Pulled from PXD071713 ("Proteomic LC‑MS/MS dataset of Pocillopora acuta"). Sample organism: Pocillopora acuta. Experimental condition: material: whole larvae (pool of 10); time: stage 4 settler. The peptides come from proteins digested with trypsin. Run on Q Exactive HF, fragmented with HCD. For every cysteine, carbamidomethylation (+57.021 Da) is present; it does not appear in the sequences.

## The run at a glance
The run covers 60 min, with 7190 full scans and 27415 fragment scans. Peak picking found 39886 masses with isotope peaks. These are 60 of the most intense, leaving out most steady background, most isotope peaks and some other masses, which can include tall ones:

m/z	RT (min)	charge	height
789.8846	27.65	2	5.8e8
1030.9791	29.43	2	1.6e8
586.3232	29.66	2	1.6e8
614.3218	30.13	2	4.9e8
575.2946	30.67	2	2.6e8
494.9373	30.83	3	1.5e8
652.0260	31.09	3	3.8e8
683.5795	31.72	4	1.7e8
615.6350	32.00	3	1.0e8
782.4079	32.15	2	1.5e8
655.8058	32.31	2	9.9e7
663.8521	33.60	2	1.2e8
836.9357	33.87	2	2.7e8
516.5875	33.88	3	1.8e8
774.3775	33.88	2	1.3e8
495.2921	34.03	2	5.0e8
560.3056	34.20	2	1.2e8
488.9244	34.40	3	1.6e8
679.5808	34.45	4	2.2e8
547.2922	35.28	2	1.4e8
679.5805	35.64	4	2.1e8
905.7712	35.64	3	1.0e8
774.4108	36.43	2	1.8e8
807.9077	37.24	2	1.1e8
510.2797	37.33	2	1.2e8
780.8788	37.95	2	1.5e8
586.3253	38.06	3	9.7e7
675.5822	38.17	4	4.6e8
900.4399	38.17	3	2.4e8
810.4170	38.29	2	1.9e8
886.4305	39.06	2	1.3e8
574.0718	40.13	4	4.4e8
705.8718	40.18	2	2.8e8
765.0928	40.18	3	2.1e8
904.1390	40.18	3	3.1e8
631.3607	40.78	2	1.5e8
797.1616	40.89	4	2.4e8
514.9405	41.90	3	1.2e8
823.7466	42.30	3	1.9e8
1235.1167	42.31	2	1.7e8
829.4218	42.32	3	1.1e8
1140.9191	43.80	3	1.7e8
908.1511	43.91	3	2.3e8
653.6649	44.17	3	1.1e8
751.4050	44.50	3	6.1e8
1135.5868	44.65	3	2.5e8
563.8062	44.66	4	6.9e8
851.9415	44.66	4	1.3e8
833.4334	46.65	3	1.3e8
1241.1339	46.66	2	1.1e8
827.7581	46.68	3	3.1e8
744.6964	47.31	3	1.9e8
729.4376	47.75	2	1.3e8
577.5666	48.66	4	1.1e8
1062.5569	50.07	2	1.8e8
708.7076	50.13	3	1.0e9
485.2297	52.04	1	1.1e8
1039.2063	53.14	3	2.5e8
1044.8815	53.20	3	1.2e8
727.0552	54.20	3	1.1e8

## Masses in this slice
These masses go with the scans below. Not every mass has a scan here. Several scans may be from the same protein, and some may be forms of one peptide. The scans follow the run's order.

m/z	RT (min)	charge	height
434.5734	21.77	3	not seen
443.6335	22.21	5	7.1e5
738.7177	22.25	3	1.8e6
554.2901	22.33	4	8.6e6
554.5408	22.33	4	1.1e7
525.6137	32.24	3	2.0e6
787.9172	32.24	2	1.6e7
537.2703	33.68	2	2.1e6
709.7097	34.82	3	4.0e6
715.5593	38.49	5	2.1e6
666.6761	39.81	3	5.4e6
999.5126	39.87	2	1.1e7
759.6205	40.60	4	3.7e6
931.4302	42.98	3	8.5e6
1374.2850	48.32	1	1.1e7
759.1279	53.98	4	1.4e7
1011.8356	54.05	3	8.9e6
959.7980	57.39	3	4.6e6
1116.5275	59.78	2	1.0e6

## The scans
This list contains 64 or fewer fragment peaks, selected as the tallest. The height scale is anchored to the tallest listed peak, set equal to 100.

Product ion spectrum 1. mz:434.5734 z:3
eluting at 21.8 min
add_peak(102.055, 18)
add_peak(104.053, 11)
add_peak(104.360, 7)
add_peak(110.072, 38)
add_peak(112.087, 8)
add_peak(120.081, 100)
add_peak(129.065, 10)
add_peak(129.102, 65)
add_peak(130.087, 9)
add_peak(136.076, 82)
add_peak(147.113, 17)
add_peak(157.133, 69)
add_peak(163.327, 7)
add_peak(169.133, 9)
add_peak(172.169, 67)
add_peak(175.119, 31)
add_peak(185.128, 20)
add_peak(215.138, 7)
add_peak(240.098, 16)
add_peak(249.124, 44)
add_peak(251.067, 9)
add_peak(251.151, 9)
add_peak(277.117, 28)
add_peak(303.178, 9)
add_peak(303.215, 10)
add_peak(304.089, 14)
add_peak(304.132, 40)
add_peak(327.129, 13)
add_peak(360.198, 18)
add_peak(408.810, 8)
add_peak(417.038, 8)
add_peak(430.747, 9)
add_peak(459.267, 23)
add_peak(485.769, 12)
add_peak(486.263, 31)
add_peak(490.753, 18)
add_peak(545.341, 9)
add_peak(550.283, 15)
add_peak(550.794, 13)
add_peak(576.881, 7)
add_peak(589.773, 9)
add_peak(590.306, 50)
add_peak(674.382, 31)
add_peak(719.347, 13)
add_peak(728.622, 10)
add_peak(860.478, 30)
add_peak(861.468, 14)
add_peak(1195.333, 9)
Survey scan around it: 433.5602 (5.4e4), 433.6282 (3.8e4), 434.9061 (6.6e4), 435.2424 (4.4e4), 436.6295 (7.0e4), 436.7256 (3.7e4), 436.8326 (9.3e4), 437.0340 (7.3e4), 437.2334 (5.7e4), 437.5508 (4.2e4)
Peptide call: ALEQSVEELKR, 0.90
What each peak is:
102.055,imm E
112.087,imm R-NH3
157.133,a2+
175.119,y1+
185.128,b2+
303.215,y2+
430.747,y7++
485.769,y8-H2O++
486.263,y8-NH3++
545.341,y4+
550.283,y9-H2O++
674.382,y5+
860.478,y7+

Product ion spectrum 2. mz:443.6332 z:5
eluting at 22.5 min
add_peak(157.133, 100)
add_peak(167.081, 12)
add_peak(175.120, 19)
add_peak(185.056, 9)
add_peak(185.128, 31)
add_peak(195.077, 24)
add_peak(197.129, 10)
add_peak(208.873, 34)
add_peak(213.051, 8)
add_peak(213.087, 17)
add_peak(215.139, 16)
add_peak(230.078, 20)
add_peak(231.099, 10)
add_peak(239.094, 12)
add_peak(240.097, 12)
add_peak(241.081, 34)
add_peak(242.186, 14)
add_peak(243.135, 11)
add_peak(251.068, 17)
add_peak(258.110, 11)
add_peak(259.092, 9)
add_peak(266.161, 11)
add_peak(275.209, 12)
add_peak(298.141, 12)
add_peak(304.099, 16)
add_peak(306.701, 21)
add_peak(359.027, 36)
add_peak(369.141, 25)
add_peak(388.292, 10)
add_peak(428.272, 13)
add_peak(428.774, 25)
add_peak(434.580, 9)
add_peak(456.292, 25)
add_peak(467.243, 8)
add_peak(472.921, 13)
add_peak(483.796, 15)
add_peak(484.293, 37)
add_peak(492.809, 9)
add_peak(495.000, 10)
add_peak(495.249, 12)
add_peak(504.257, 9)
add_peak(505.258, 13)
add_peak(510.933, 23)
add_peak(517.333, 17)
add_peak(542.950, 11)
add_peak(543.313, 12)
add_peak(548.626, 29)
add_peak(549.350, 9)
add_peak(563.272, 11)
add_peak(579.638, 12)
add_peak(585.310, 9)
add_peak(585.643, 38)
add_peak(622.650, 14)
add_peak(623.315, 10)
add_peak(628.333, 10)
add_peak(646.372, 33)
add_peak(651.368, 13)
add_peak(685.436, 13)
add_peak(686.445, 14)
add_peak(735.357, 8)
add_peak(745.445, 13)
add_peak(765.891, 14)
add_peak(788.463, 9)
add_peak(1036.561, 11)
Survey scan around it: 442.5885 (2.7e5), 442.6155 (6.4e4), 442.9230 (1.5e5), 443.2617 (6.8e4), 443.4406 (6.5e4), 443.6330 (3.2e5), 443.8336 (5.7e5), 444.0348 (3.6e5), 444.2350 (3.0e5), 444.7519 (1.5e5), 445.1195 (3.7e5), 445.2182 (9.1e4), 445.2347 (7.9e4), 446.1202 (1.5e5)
Peptide call: ALEEQLNDHKYQVEELKK, 0.99
What each peak is:
157.133,a2+
185.128,b2+
275.209,y2+
388.292,y3+
434.580,y10+++
472.921,y11+++
510.933,y12+++
517.333,y4+
548.626,y13+++
646.372,y5+
651.368,y10++
735.357,b12++
745.445,y6+
765.891,y12++
1036.561,y8+

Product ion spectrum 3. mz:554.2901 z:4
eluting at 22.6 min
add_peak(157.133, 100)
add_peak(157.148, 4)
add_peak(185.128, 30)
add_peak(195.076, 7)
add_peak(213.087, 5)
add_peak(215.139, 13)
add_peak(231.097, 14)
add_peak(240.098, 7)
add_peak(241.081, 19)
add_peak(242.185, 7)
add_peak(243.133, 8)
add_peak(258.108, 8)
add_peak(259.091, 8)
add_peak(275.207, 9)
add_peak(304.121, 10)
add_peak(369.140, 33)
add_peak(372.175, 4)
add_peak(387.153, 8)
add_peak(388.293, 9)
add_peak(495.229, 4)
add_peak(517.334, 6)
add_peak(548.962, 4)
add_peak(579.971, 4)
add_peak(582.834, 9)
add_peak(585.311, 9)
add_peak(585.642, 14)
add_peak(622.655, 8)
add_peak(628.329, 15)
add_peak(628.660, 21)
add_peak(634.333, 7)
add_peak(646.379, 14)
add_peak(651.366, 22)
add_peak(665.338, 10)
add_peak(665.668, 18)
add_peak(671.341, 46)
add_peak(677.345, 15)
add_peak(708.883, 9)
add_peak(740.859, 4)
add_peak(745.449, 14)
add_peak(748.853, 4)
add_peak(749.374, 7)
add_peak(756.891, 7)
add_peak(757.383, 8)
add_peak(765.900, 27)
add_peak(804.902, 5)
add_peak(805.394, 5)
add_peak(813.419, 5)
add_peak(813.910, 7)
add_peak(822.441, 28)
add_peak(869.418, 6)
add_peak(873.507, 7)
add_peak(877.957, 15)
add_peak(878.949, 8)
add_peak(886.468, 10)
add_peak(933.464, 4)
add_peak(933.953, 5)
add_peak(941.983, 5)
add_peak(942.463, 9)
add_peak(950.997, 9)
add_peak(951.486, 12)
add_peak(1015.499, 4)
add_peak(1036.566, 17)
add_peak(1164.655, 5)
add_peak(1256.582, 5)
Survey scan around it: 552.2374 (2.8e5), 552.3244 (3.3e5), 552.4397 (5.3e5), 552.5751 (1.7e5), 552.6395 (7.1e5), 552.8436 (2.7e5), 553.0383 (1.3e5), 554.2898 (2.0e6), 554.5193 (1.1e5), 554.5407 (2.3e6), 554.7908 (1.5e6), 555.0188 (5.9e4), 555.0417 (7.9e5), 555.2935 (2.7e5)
The same neutral mass as scan 2, at another charge and at about the same time. The peaks in common include scan 2's y2+, y3+, y4+, y5+, y6+, y8+, y10++ and y12++.
Peptide call: ALEEQLNDHKYQVEELKK, 0.99
What each peak is:
157.133,a2+
185.128,b2+
215.139,internal-LE-CO
231.097,internal-EE-CO
240.098,internal-EQ-H2O
241.081,internal-EE-H2O
242.185,internal-LK
243.133,internal-LE
258.108,internal-EQ
259.091,internal-EE
275.207,y2+
369.140,internal-EEQ-H2O
372.175,internal-LEE
387.153,internal-EEQ
388.293,y3+
495.229,internal-NDHK
517.334,y4+
582.834,y9++
634.333,y15+++
646.379,y5+
651.366,y10++
677.345,y16+++
708.883,y11++
745.449,y6+
756.891,y12-H2O++
757.383,y12-NH3++
765.900,y12++
822.441,y13++
873.507,y7+
877.957,y14-NH3++
886.468,y14++
941.983,y15-H2O++
950.997,y15++
1015.499,y16++
1036.566,y8+
1164.655,y9+

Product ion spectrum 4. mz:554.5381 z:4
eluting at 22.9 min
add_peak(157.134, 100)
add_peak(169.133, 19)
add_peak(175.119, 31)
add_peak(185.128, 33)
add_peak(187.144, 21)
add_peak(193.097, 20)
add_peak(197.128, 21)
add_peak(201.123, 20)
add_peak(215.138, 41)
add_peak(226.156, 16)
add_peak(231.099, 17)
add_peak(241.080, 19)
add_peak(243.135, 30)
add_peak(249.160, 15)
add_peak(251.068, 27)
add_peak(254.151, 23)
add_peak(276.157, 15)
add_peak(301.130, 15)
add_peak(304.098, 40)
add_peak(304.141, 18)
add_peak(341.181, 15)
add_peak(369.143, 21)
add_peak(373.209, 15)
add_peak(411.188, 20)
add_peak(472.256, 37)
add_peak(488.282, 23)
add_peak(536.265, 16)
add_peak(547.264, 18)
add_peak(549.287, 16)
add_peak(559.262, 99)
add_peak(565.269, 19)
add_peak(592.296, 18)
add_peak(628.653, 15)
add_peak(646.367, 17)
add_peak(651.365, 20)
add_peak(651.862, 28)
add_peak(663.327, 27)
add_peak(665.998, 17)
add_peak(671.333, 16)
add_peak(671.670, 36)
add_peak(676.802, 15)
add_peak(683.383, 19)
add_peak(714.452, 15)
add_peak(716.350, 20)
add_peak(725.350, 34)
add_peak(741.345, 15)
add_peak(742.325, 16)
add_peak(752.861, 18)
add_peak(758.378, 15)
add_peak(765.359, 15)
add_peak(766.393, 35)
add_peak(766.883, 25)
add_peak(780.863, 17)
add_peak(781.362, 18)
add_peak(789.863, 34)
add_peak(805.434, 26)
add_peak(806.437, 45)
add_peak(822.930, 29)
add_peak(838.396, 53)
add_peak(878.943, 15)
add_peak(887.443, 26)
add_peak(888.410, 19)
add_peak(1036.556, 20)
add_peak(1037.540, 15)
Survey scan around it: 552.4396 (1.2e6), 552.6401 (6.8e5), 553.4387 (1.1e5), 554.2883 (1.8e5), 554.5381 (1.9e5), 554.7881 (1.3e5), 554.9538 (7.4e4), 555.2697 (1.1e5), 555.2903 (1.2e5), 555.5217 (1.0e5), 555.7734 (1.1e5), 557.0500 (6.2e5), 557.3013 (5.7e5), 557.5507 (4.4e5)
Peptide call: ALEEQLN[Deamidated]DHKYQVEELKK, 0.30; alternatively ALEEQLNDHKYQ[Deamidated]VEELKK, 0.10; alternatively none of these, 0.60
The peaks do not settle the modification site.
What each peak is (top candidate):
157.134,a2+
185.128,b2+
646.367,y5+
651.365,y10++
651.862,y10++ M+1
766.393,y12++
781.362,b7-H2O+
822.930,y13++
1036.556,y8+

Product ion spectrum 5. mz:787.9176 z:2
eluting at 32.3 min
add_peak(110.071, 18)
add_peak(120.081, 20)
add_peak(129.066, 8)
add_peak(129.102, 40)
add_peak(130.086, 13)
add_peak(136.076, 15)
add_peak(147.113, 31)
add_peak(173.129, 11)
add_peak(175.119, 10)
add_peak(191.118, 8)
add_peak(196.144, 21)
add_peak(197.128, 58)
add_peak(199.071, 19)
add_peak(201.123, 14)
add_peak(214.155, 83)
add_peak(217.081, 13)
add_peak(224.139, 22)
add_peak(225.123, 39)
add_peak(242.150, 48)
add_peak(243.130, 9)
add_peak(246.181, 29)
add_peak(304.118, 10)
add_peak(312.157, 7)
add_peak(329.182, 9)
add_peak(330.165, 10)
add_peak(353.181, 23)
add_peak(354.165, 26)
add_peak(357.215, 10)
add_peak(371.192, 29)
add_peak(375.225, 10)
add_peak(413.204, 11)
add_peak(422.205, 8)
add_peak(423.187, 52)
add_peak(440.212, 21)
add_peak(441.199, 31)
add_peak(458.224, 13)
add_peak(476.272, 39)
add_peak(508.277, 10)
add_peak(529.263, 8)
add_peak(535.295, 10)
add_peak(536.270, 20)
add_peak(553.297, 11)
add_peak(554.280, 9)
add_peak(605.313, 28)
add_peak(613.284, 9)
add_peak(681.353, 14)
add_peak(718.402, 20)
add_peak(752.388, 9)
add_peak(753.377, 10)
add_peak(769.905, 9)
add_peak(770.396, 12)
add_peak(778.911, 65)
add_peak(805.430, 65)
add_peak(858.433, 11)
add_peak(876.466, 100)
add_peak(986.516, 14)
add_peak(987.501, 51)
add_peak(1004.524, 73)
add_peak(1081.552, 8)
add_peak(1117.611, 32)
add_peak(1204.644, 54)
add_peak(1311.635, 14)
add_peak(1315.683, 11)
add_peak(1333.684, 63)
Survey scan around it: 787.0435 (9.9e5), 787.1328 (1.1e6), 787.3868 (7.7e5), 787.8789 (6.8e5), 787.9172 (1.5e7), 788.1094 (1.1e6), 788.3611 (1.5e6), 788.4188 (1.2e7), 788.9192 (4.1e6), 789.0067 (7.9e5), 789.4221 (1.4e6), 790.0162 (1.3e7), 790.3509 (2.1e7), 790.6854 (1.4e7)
Peptide call: QLESLQASLETEVK, 0.99
What each peak is:
129.102,y1-H2O+
130.086,y1-NH3+
147.113,y1+
173.129,internal-SL-CO
199.071,internal-ES-H2O
201.123,internal-SL
214.155,a2+
217.081,internal-ES
224.139,b2-H2O+
225.123,b2-NH3+
242.150,b2+
246.181,y2+
312.157,internal-LES-H2O
329.182,internal-SLQ
330.165,internal-LES
353.181,b3-H2O+
354.165,b3-NH3+
357.215,y3-H2O+
371.192,b3+
375.225,y3+
440.212,b4-H2O+
441.199,b4-NH3+
458.224,b4+
476.272,y4+
553.297,b5-H2O+
554.280,b5-NH3+
605.313,y5+
681.353,b6-H2O+
718.402,y6+
752.388,b7-H2O+
753.377,b7-NH3+
778.911,precursor-H2O++
805.430,y7+
876.466,y8+
986.516,y9-H2O+
987.501,y9-NH3+
1004.524,y9+
1081.552,b10-H2O+
1117.611,y10+
1204.644,y11+
1311.635,b12-H2O+
1315.683,y12-H2O+
1333.684,y12+

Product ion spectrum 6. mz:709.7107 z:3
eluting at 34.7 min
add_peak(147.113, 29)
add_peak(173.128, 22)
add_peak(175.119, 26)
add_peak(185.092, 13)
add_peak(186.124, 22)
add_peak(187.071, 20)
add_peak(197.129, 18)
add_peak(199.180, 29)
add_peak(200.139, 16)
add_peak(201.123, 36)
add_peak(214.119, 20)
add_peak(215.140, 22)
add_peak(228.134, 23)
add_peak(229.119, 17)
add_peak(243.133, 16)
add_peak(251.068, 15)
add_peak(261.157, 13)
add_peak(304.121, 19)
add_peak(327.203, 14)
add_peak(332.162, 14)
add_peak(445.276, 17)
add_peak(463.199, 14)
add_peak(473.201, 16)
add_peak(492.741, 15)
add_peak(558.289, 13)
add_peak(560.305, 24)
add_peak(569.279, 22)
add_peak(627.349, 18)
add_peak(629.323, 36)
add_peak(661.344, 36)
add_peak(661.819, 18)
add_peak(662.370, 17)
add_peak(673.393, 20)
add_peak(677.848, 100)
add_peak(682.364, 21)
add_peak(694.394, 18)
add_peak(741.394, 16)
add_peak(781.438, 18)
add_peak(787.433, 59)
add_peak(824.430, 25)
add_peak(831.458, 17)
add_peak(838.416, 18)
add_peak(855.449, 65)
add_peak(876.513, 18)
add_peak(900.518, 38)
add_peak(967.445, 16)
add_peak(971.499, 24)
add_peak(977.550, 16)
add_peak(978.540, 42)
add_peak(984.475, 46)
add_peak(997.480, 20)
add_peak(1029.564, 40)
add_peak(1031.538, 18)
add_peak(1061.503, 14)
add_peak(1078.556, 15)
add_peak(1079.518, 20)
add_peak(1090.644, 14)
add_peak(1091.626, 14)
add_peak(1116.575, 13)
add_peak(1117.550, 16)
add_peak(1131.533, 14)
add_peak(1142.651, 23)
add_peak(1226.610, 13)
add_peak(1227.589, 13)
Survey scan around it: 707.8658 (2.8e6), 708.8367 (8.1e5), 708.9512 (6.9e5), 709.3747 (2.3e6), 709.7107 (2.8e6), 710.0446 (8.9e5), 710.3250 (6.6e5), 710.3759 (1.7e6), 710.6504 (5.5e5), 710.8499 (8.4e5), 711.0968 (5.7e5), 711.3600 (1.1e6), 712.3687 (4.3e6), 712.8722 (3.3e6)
Peptide call: KNLEAANNELEINLDNALK selected as M+1, 0.99
What each peak is:
147.113,y1+
445.276,y4+
492.741,b9++
560.305,y5+
627.349,b6+
661.344,b12-H2O++
673.393,y6+
741.394,b7+
787.433,y7+
838.416,b8-NH3+
900.518,y8+
967.445,b9-NH3+
984.475,b9+
1029.564,y9+
1142.651,y10+
1226.610,b11+

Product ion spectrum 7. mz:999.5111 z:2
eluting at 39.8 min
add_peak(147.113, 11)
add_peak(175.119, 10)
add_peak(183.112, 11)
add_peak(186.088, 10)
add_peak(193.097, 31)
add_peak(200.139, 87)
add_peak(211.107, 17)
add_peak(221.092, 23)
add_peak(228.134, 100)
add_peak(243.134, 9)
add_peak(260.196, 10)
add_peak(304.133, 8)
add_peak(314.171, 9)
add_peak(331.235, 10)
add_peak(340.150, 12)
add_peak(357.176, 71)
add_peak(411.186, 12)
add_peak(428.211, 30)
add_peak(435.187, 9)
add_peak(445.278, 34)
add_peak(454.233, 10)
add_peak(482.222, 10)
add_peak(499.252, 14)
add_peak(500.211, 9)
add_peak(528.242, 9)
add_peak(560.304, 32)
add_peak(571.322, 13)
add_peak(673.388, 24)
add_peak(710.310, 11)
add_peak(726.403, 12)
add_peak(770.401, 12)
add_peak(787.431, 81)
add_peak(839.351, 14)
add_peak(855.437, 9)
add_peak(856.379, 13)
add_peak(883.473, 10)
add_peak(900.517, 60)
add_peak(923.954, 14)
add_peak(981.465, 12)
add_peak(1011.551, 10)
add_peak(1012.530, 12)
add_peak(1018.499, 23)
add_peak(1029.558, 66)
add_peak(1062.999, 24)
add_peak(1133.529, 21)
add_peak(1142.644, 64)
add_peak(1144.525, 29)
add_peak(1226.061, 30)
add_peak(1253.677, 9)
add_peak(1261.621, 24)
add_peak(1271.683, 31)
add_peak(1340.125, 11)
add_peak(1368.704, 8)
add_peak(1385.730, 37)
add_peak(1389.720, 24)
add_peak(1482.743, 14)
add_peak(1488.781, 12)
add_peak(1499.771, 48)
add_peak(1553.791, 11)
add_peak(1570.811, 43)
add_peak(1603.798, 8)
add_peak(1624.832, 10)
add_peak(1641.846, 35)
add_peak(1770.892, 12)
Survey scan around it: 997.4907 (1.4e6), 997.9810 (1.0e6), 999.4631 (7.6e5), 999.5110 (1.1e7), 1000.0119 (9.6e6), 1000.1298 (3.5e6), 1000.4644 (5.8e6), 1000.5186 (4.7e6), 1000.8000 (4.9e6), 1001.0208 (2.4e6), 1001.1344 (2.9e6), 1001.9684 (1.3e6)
Peptide call: NLEAANNELEINLDNALK, 0.99
What each peak is:
147.113,y1+
186.088,internal-AN
200.139,a2+
211.107,b2-NH3+
228.134,b2+
243.134,internal-LE
260.196,y2+
314.171,internal-LEA
331.235,y3+
340.150,b3-NH3+
357.176,b3+
411.186,b4-NH3+
428.211,b4+
445.278,y4+
482.222,b5-NH3+
499.252,b5+
560.304,y5+
673.388,y6+
710.310,b7-NH3+
770.401,y7-NH3+
787.431,y7+
839.351,b8-NH3+
856.379,b8+
900.517,y8+
1011.551,y9-H2O+
1012.530,y9-NH3+
1029.558,y9+
1142.644,y10+
1253.677,y11-H2O+
1271.683,y11+
1368.704,y12-NH3+
1385.730,y12+
1482.743,y13-NH3+
1499.771,y13+
1553.791,y14-NH3+
1570.811,y14+
1624.832,y15-NH3+
1641.846,y15+
1770.892,y16+

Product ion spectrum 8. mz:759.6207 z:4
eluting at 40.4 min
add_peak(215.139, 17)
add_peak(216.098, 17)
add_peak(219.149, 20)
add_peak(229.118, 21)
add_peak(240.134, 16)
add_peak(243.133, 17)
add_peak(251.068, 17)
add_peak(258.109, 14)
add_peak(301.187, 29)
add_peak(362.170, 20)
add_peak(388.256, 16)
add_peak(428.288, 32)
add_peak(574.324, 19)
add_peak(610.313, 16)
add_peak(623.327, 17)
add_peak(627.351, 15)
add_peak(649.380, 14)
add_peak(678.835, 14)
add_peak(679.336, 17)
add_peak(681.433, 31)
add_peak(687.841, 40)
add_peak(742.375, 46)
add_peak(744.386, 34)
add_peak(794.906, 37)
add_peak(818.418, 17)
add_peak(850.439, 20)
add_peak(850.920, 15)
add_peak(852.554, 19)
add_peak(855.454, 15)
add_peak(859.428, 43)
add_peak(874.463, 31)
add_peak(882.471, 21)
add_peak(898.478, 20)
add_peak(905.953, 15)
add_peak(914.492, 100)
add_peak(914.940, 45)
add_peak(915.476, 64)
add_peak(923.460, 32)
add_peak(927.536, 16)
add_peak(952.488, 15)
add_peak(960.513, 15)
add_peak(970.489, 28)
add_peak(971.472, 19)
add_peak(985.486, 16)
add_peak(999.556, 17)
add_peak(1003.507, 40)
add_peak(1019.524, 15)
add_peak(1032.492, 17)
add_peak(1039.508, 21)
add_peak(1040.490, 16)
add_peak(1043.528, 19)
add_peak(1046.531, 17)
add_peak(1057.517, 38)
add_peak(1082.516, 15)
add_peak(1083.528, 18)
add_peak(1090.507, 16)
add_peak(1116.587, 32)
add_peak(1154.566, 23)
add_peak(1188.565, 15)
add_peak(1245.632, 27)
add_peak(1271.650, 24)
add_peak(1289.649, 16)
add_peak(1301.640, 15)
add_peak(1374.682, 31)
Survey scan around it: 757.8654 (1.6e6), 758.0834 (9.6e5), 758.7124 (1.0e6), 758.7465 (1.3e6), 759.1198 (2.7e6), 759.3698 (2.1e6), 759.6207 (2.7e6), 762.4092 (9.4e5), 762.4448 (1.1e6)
Peptide call: LKNAEADLDSMQETIEELEDGKADLQK selected as M+2, 0.99
What each peak is:
215.139,internal-TI
229.118,internal-DL
243.133,internal-IE
258.109,internal-QE
388.256,y3+
574.324,y5+
610.313,b6-NH3+
623.327,y11++
627.351,b6+
678.835,y12-H2O++
679.336,y12-NH3++
687.841,y12++
742.375,b7+
744.386,y13++
794.906,y14++
850.920,y15-NH3++
855.454,b8+
859.428,y15++
874.463,y8+
914.940,y16-NH3++
923.460,y16++
970.489,b9+
985.486,y9-H2O+
1003.507,y9+
1032.492,y18++
1039.508,b10-H2O+
1040.490,b10-NH3+
1057.517,b10+
1116.587,y10+
1188.565,b11+
1245.632,y11+
1374.682,y12+

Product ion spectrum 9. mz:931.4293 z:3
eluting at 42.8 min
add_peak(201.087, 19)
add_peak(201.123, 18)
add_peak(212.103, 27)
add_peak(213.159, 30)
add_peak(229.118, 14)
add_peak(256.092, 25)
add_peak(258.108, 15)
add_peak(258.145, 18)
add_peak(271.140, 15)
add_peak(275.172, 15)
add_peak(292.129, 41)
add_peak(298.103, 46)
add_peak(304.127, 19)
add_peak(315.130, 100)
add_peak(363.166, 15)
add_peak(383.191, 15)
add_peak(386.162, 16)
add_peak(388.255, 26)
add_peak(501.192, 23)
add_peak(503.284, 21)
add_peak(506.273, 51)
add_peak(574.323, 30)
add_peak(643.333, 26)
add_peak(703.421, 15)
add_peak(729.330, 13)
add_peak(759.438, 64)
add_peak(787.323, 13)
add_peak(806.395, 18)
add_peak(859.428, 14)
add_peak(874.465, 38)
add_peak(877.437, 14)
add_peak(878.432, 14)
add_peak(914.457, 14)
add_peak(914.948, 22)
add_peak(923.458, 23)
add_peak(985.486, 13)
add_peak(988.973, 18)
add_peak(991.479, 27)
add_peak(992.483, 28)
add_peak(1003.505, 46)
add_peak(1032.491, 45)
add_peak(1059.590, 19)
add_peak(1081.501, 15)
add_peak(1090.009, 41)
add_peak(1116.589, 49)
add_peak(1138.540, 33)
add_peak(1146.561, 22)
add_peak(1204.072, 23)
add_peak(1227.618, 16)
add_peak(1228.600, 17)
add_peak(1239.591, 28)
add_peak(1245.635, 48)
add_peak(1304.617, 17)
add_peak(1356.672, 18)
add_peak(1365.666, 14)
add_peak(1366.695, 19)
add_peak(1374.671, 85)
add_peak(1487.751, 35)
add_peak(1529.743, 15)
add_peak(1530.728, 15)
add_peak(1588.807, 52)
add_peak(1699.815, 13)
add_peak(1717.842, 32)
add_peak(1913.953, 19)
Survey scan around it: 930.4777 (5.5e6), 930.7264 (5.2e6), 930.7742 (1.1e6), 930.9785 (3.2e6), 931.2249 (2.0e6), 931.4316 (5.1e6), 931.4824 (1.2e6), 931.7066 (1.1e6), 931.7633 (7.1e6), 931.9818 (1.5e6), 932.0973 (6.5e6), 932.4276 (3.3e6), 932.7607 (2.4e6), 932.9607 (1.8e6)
Peptide call: NAEADLDSMQETIEELEDGKADLQK, 0.99
What each peak is:
201.087,internal-AE
201.123,internal-DL-CO
229.118,internal-DL
258.108,internal-QE
258.145,y2-NH3+
275.172,y2+
298.103,b3-NH3+
315.130,b3+
386.162,b4+
388.255,y3+
501.192,b5+
503.284,y4+
574.323,y5+
759.438,y7+
859.428,y15++
874.465,y8+
914.457,y16-H2O++
914.948,y16-NH3++
923.458,y16++
985.486,y9-H2O+
988.973,y17++
1003.505,y9+
1032.491,y18++
1081.501,y19-NH3++
1090.009,y19++
1116.589,y10+
1146.561,y20++
1204.072,y21++
1227.618,y11-H2O+
1228.600,y11-NH3+
1239.591,y22++
1245.635,y11+
1356.672,y12-H2O+
1374.671,y12+
1487.751,y13+
1588.807,y14+
1699.815,y15-H2O+
1717.842,y15+

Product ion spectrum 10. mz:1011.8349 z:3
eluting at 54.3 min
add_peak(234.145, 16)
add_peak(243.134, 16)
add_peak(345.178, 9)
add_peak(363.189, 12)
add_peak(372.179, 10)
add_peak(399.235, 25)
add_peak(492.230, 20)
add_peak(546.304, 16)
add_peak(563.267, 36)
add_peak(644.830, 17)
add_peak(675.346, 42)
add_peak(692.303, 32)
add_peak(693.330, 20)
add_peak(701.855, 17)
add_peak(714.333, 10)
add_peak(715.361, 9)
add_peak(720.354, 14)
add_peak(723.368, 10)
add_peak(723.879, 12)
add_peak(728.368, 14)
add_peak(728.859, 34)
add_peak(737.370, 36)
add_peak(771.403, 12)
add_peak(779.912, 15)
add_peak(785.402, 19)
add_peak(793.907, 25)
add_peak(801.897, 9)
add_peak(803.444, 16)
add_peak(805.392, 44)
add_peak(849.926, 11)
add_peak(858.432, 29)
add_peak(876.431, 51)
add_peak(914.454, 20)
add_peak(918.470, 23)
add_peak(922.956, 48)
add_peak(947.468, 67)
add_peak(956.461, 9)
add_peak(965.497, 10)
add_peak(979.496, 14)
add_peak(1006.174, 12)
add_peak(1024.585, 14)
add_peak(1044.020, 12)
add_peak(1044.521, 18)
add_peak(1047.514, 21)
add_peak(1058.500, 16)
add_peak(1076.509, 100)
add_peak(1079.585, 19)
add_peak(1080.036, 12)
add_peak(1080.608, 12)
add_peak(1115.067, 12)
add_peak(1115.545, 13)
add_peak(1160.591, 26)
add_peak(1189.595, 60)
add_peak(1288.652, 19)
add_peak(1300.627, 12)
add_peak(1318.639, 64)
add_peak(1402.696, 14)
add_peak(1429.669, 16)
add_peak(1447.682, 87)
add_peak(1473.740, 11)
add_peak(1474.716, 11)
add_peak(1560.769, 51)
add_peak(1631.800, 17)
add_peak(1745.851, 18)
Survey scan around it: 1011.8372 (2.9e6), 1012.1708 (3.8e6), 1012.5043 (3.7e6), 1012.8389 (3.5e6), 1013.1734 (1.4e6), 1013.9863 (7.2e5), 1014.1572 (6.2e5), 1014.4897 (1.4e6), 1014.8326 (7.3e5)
Peptide call: RLEFEKDELQNALEEIEAALEAEESK, 0.99
What each peak is:
234.145,y2+
243.134,internal-LE
345.178,y3-H2O+
363.189,y3+
372.179,internal-LEE
399.235,b3+
492.230,y4+
546.304,b4+
563.267,y5+
644.830,b10++
675.346,b5+
701.855,b11++
728.368,b12-H2O++
728.859,b12-NH3++
737.370,b12++
785.402,b13-NH3++
793.907,b13++
803.444,b6+
805.392,y7+
849.926,b14-NH3++
858.432,b14++
876.431,y8+
918.470,b7+
922.956,b15++
947.468,y9+
979.496,b16++
1044.020,b17++
1044.521,b17++ M+1
1047.514,b8+
1076.509,y10+
1160.591,b9+
1189.595,y11+
1288.652,b10+
1300.627,y12-H2O+
1318.639,y12+
1402.696,b11+
1429.669,y13-H2O+
1447.682,y13+
1473.740,b12+
1560.769,y14+
1631.800,y15+
1745.851,y16+

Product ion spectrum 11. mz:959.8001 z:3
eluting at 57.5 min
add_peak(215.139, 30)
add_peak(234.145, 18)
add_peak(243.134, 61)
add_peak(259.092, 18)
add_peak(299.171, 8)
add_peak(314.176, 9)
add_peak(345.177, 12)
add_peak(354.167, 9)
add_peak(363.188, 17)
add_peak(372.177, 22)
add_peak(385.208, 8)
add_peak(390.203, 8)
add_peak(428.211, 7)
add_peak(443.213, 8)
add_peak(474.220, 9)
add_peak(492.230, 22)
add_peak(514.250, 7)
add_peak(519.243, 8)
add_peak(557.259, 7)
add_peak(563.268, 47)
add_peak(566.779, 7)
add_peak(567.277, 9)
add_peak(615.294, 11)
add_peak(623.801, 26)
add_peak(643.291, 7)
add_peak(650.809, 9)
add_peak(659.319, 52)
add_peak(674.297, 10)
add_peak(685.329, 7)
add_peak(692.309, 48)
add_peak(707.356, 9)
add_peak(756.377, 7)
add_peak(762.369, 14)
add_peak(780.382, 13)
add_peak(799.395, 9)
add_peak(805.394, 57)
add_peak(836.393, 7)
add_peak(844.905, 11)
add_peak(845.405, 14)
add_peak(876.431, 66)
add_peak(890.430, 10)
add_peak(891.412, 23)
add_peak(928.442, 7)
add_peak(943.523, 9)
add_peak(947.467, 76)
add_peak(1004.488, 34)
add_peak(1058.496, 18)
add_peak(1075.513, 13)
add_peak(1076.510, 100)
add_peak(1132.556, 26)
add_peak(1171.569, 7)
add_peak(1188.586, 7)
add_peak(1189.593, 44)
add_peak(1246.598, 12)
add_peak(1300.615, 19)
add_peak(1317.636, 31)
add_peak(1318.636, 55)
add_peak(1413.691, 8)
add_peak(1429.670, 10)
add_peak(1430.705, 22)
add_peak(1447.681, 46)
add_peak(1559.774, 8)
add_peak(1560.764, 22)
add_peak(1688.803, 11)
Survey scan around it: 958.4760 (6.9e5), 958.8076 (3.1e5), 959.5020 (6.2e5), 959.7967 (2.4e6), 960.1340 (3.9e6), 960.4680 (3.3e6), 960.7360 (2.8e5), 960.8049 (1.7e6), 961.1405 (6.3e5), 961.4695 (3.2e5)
Against scan 10, the neutral mass is about 156.10 Da lighter. The peaks in common include scan 10's y7+, y8+, y9+, y10+, y11+, y12+, y13+ and y14+. Shifted by that mass: scan 10's b3+ to 243.134 (b2+ here), b4+ to 390.203 (b3+ here), b5+ to 519.243 (b4+ here), b7+ to 762.369 (b6+ here), b8+ to 891.412 (b7+ here).
Peptide call: LEFEKDELQNALEEIEAALEAEESK, 0.99
What each peak is:
215.139,a2+
234.145,y2+
243.134,b2+
259.092,internal-EE
299.171,internal-NAL
345.177,y3-H2O+
354.167,internal-LEE-H2O
363.188,y3+
372.177,internal-LEE
385.208,internal-IEAA
390.203,b3+
428.211,internal-NALE
443.213,internal-ALEE
474.220,y4-H2O+
492.230,y4+
519.243,b4+
563.268,y5+
566.779,b9++
567.277,b9++ M+1
615.294,b10-NH3++
623.801,b10++
650.809,b11-NH3++
659.319,b11++
674.297,y6-H2O+
692.309,y6+
762.369,b6+
780.382,b13++
805.394,y7+
836.393,b14-NH3++
844.905,b14++
845.405,b14++ M+1
876.431,y8+
891.412,b7+
928.442,y17-H2O++
947.467,y9+
1004.488,b8+
1058.496,y10-H2O+
1076.510,y10+
1132.556,b9+
1189.593,y11+
1246.598,b10+
1300.615,b11-NH3+
1317.636,b11+
1318.636,y12+
1413.691,b12-NH3+
1429.670,y13-H2O+
1430.705,b12+
1447.681,y13+
1560.764,y14+
1688.803,b14+

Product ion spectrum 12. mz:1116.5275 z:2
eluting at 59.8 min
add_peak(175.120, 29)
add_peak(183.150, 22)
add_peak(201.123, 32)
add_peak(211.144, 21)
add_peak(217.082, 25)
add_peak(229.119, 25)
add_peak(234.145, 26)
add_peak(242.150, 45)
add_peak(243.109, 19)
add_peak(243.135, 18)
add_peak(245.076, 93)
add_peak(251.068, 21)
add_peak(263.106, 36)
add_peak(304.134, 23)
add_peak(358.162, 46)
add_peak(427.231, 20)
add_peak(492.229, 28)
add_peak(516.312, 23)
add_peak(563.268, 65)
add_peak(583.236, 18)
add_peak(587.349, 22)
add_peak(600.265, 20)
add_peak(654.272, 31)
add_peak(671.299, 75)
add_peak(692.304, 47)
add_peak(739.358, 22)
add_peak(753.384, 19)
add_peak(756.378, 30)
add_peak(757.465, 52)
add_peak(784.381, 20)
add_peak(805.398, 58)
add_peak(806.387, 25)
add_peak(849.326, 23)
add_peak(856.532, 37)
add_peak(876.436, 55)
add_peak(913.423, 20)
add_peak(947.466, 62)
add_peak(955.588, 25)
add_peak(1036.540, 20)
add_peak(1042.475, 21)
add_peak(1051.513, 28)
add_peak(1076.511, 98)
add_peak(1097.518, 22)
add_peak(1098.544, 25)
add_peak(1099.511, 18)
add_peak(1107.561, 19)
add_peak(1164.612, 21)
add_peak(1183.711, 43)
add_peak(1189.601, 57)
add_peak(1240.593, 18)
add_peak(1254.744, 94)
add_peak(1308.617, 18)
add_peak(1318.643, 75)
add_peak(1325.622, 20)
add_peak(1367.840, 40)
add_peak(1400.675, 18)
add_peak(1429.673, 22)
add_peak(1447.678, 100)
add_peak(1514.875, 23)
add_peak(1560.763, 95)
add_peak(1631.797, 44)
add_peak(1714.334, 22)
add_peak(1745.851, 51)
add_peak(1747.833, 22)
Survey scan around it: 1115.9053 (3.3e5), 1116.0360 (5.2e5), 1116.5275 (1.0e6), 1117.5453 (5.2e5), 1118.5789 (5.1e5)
Peptide call: DELQNALEEIEAALEAEESK selected as M+1, 0.99
What each peak is:
217.082,a2+
234.145,y2+
242.150,internal-LQ
243.109,internal-QN
243.135,internal-EL
245.076,b2+
358.162,b3+
427.231,internal-LQNA
492.229,y4+
563.268,y5+
583.236,b5-NH3+
600.265,b5+
654.272,b6-NH3+
671.299,b6+
692.304,y6+
784.381,b7+
805.398,y7+
876.436,y8+
913.423,b8+
947.466,y9+
1042.475,b9+
1076.511,y10+
1189.601,y11+
1318.643,y12+
1429.673,y13-H2O+
1447.678,y13+
1560.763,y14+
1631.797,y15+
1745.851,y16+

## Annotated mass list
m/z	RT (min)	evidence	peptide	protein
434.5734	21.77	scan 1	ALEQSVEELKR	Myosin motor domain-containing protein (A0A3M6UH47)
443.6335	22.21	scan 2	ALEEQLNDHKYQVEELKK	Myosin motor domain-containing protein (A0A3M6UH47)
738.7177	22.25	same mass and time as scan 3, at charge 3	ALEEQLNDHKYQVEELKK	Myosin motor domain-containing protein (A0A3M6UH47)
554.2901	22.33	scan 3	ALEEQLNDHKYQVEELKK	Myosin motor domain-containing protein (A0A3M6UH47)
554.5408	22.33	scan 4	ALEEQLN[Deamidated]DHKYQVEELKK (only a guess)	Myosin motor domain-containing protein (A0A3M6UH47), if the peptide is right
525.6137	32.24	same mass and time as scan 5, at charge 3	QLESLQASLETEVK	Myosin motor domain-containing protein (A0A3M6UH47)
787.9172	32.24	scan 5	QLESLQASLETEVK	Myosin motor domain-containing protein (A0A3M6UH47)
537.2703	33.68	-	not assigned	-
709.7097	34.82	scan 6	KNLEAANNELEINLDNALK selected as M+1	Myosin motor domain-containing protein (A0A3M6UH47)
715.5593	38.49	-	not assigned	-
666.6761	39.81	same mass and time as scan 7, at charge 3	NLEAANNELEINLDNALK	Myosin motor domain-containing protein (A0A3M6UH47)
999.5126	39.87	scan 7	NLEAANNELEINLDNALK	Myosin motor domain-containing protein (A0A3M6UH47)
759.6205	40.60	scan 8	LKNAEADLDSMQETIEELEDGKADLQK selected as M+2	Myosin motor domain-containing protein (A0A3M6UH47)
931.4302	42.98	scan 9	NAEADLDSMQETIEELEDGKADLQK	Myosin motor domain-containing protein (A0A3M6UH47)
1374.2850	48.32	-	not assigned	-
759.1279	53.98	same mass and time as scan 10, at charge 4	RLEFEKDELQNALEEIEAALEAEESK	Myosin motor domain-containing protein (A0A3M6UH47)
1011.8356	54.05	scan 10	RLEFEKDELQNALEEIEAALEAEESK	Myosin motor domain-containing protein (A0A3M6UH47)
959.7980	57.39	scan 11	LEFEKDELQNALEEIEAALEAEESK	Myosin motor domain-containing protein (A0A3M6UH47)
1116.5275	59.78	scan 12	DELQNALEEIEAALEAEESK selected as M+1	Myosin motor domain-containing protein (A0A3M6UH47)

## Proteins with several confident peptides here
- Scans 1, 2, 3, 5, 6, 7, 8, 9, 10, 11 and 12: 10 peptides of Myosin motor domain-containing protein (pdam_00004233, A0A3M6UH47, Pocillopora damicornis). These scans cover residues 1237-1254, 1293-1303, 1319-1345, 1518-1543, 1579-1592 and 1602-1620 of its 1980 residues. Scan 4 may belong here too.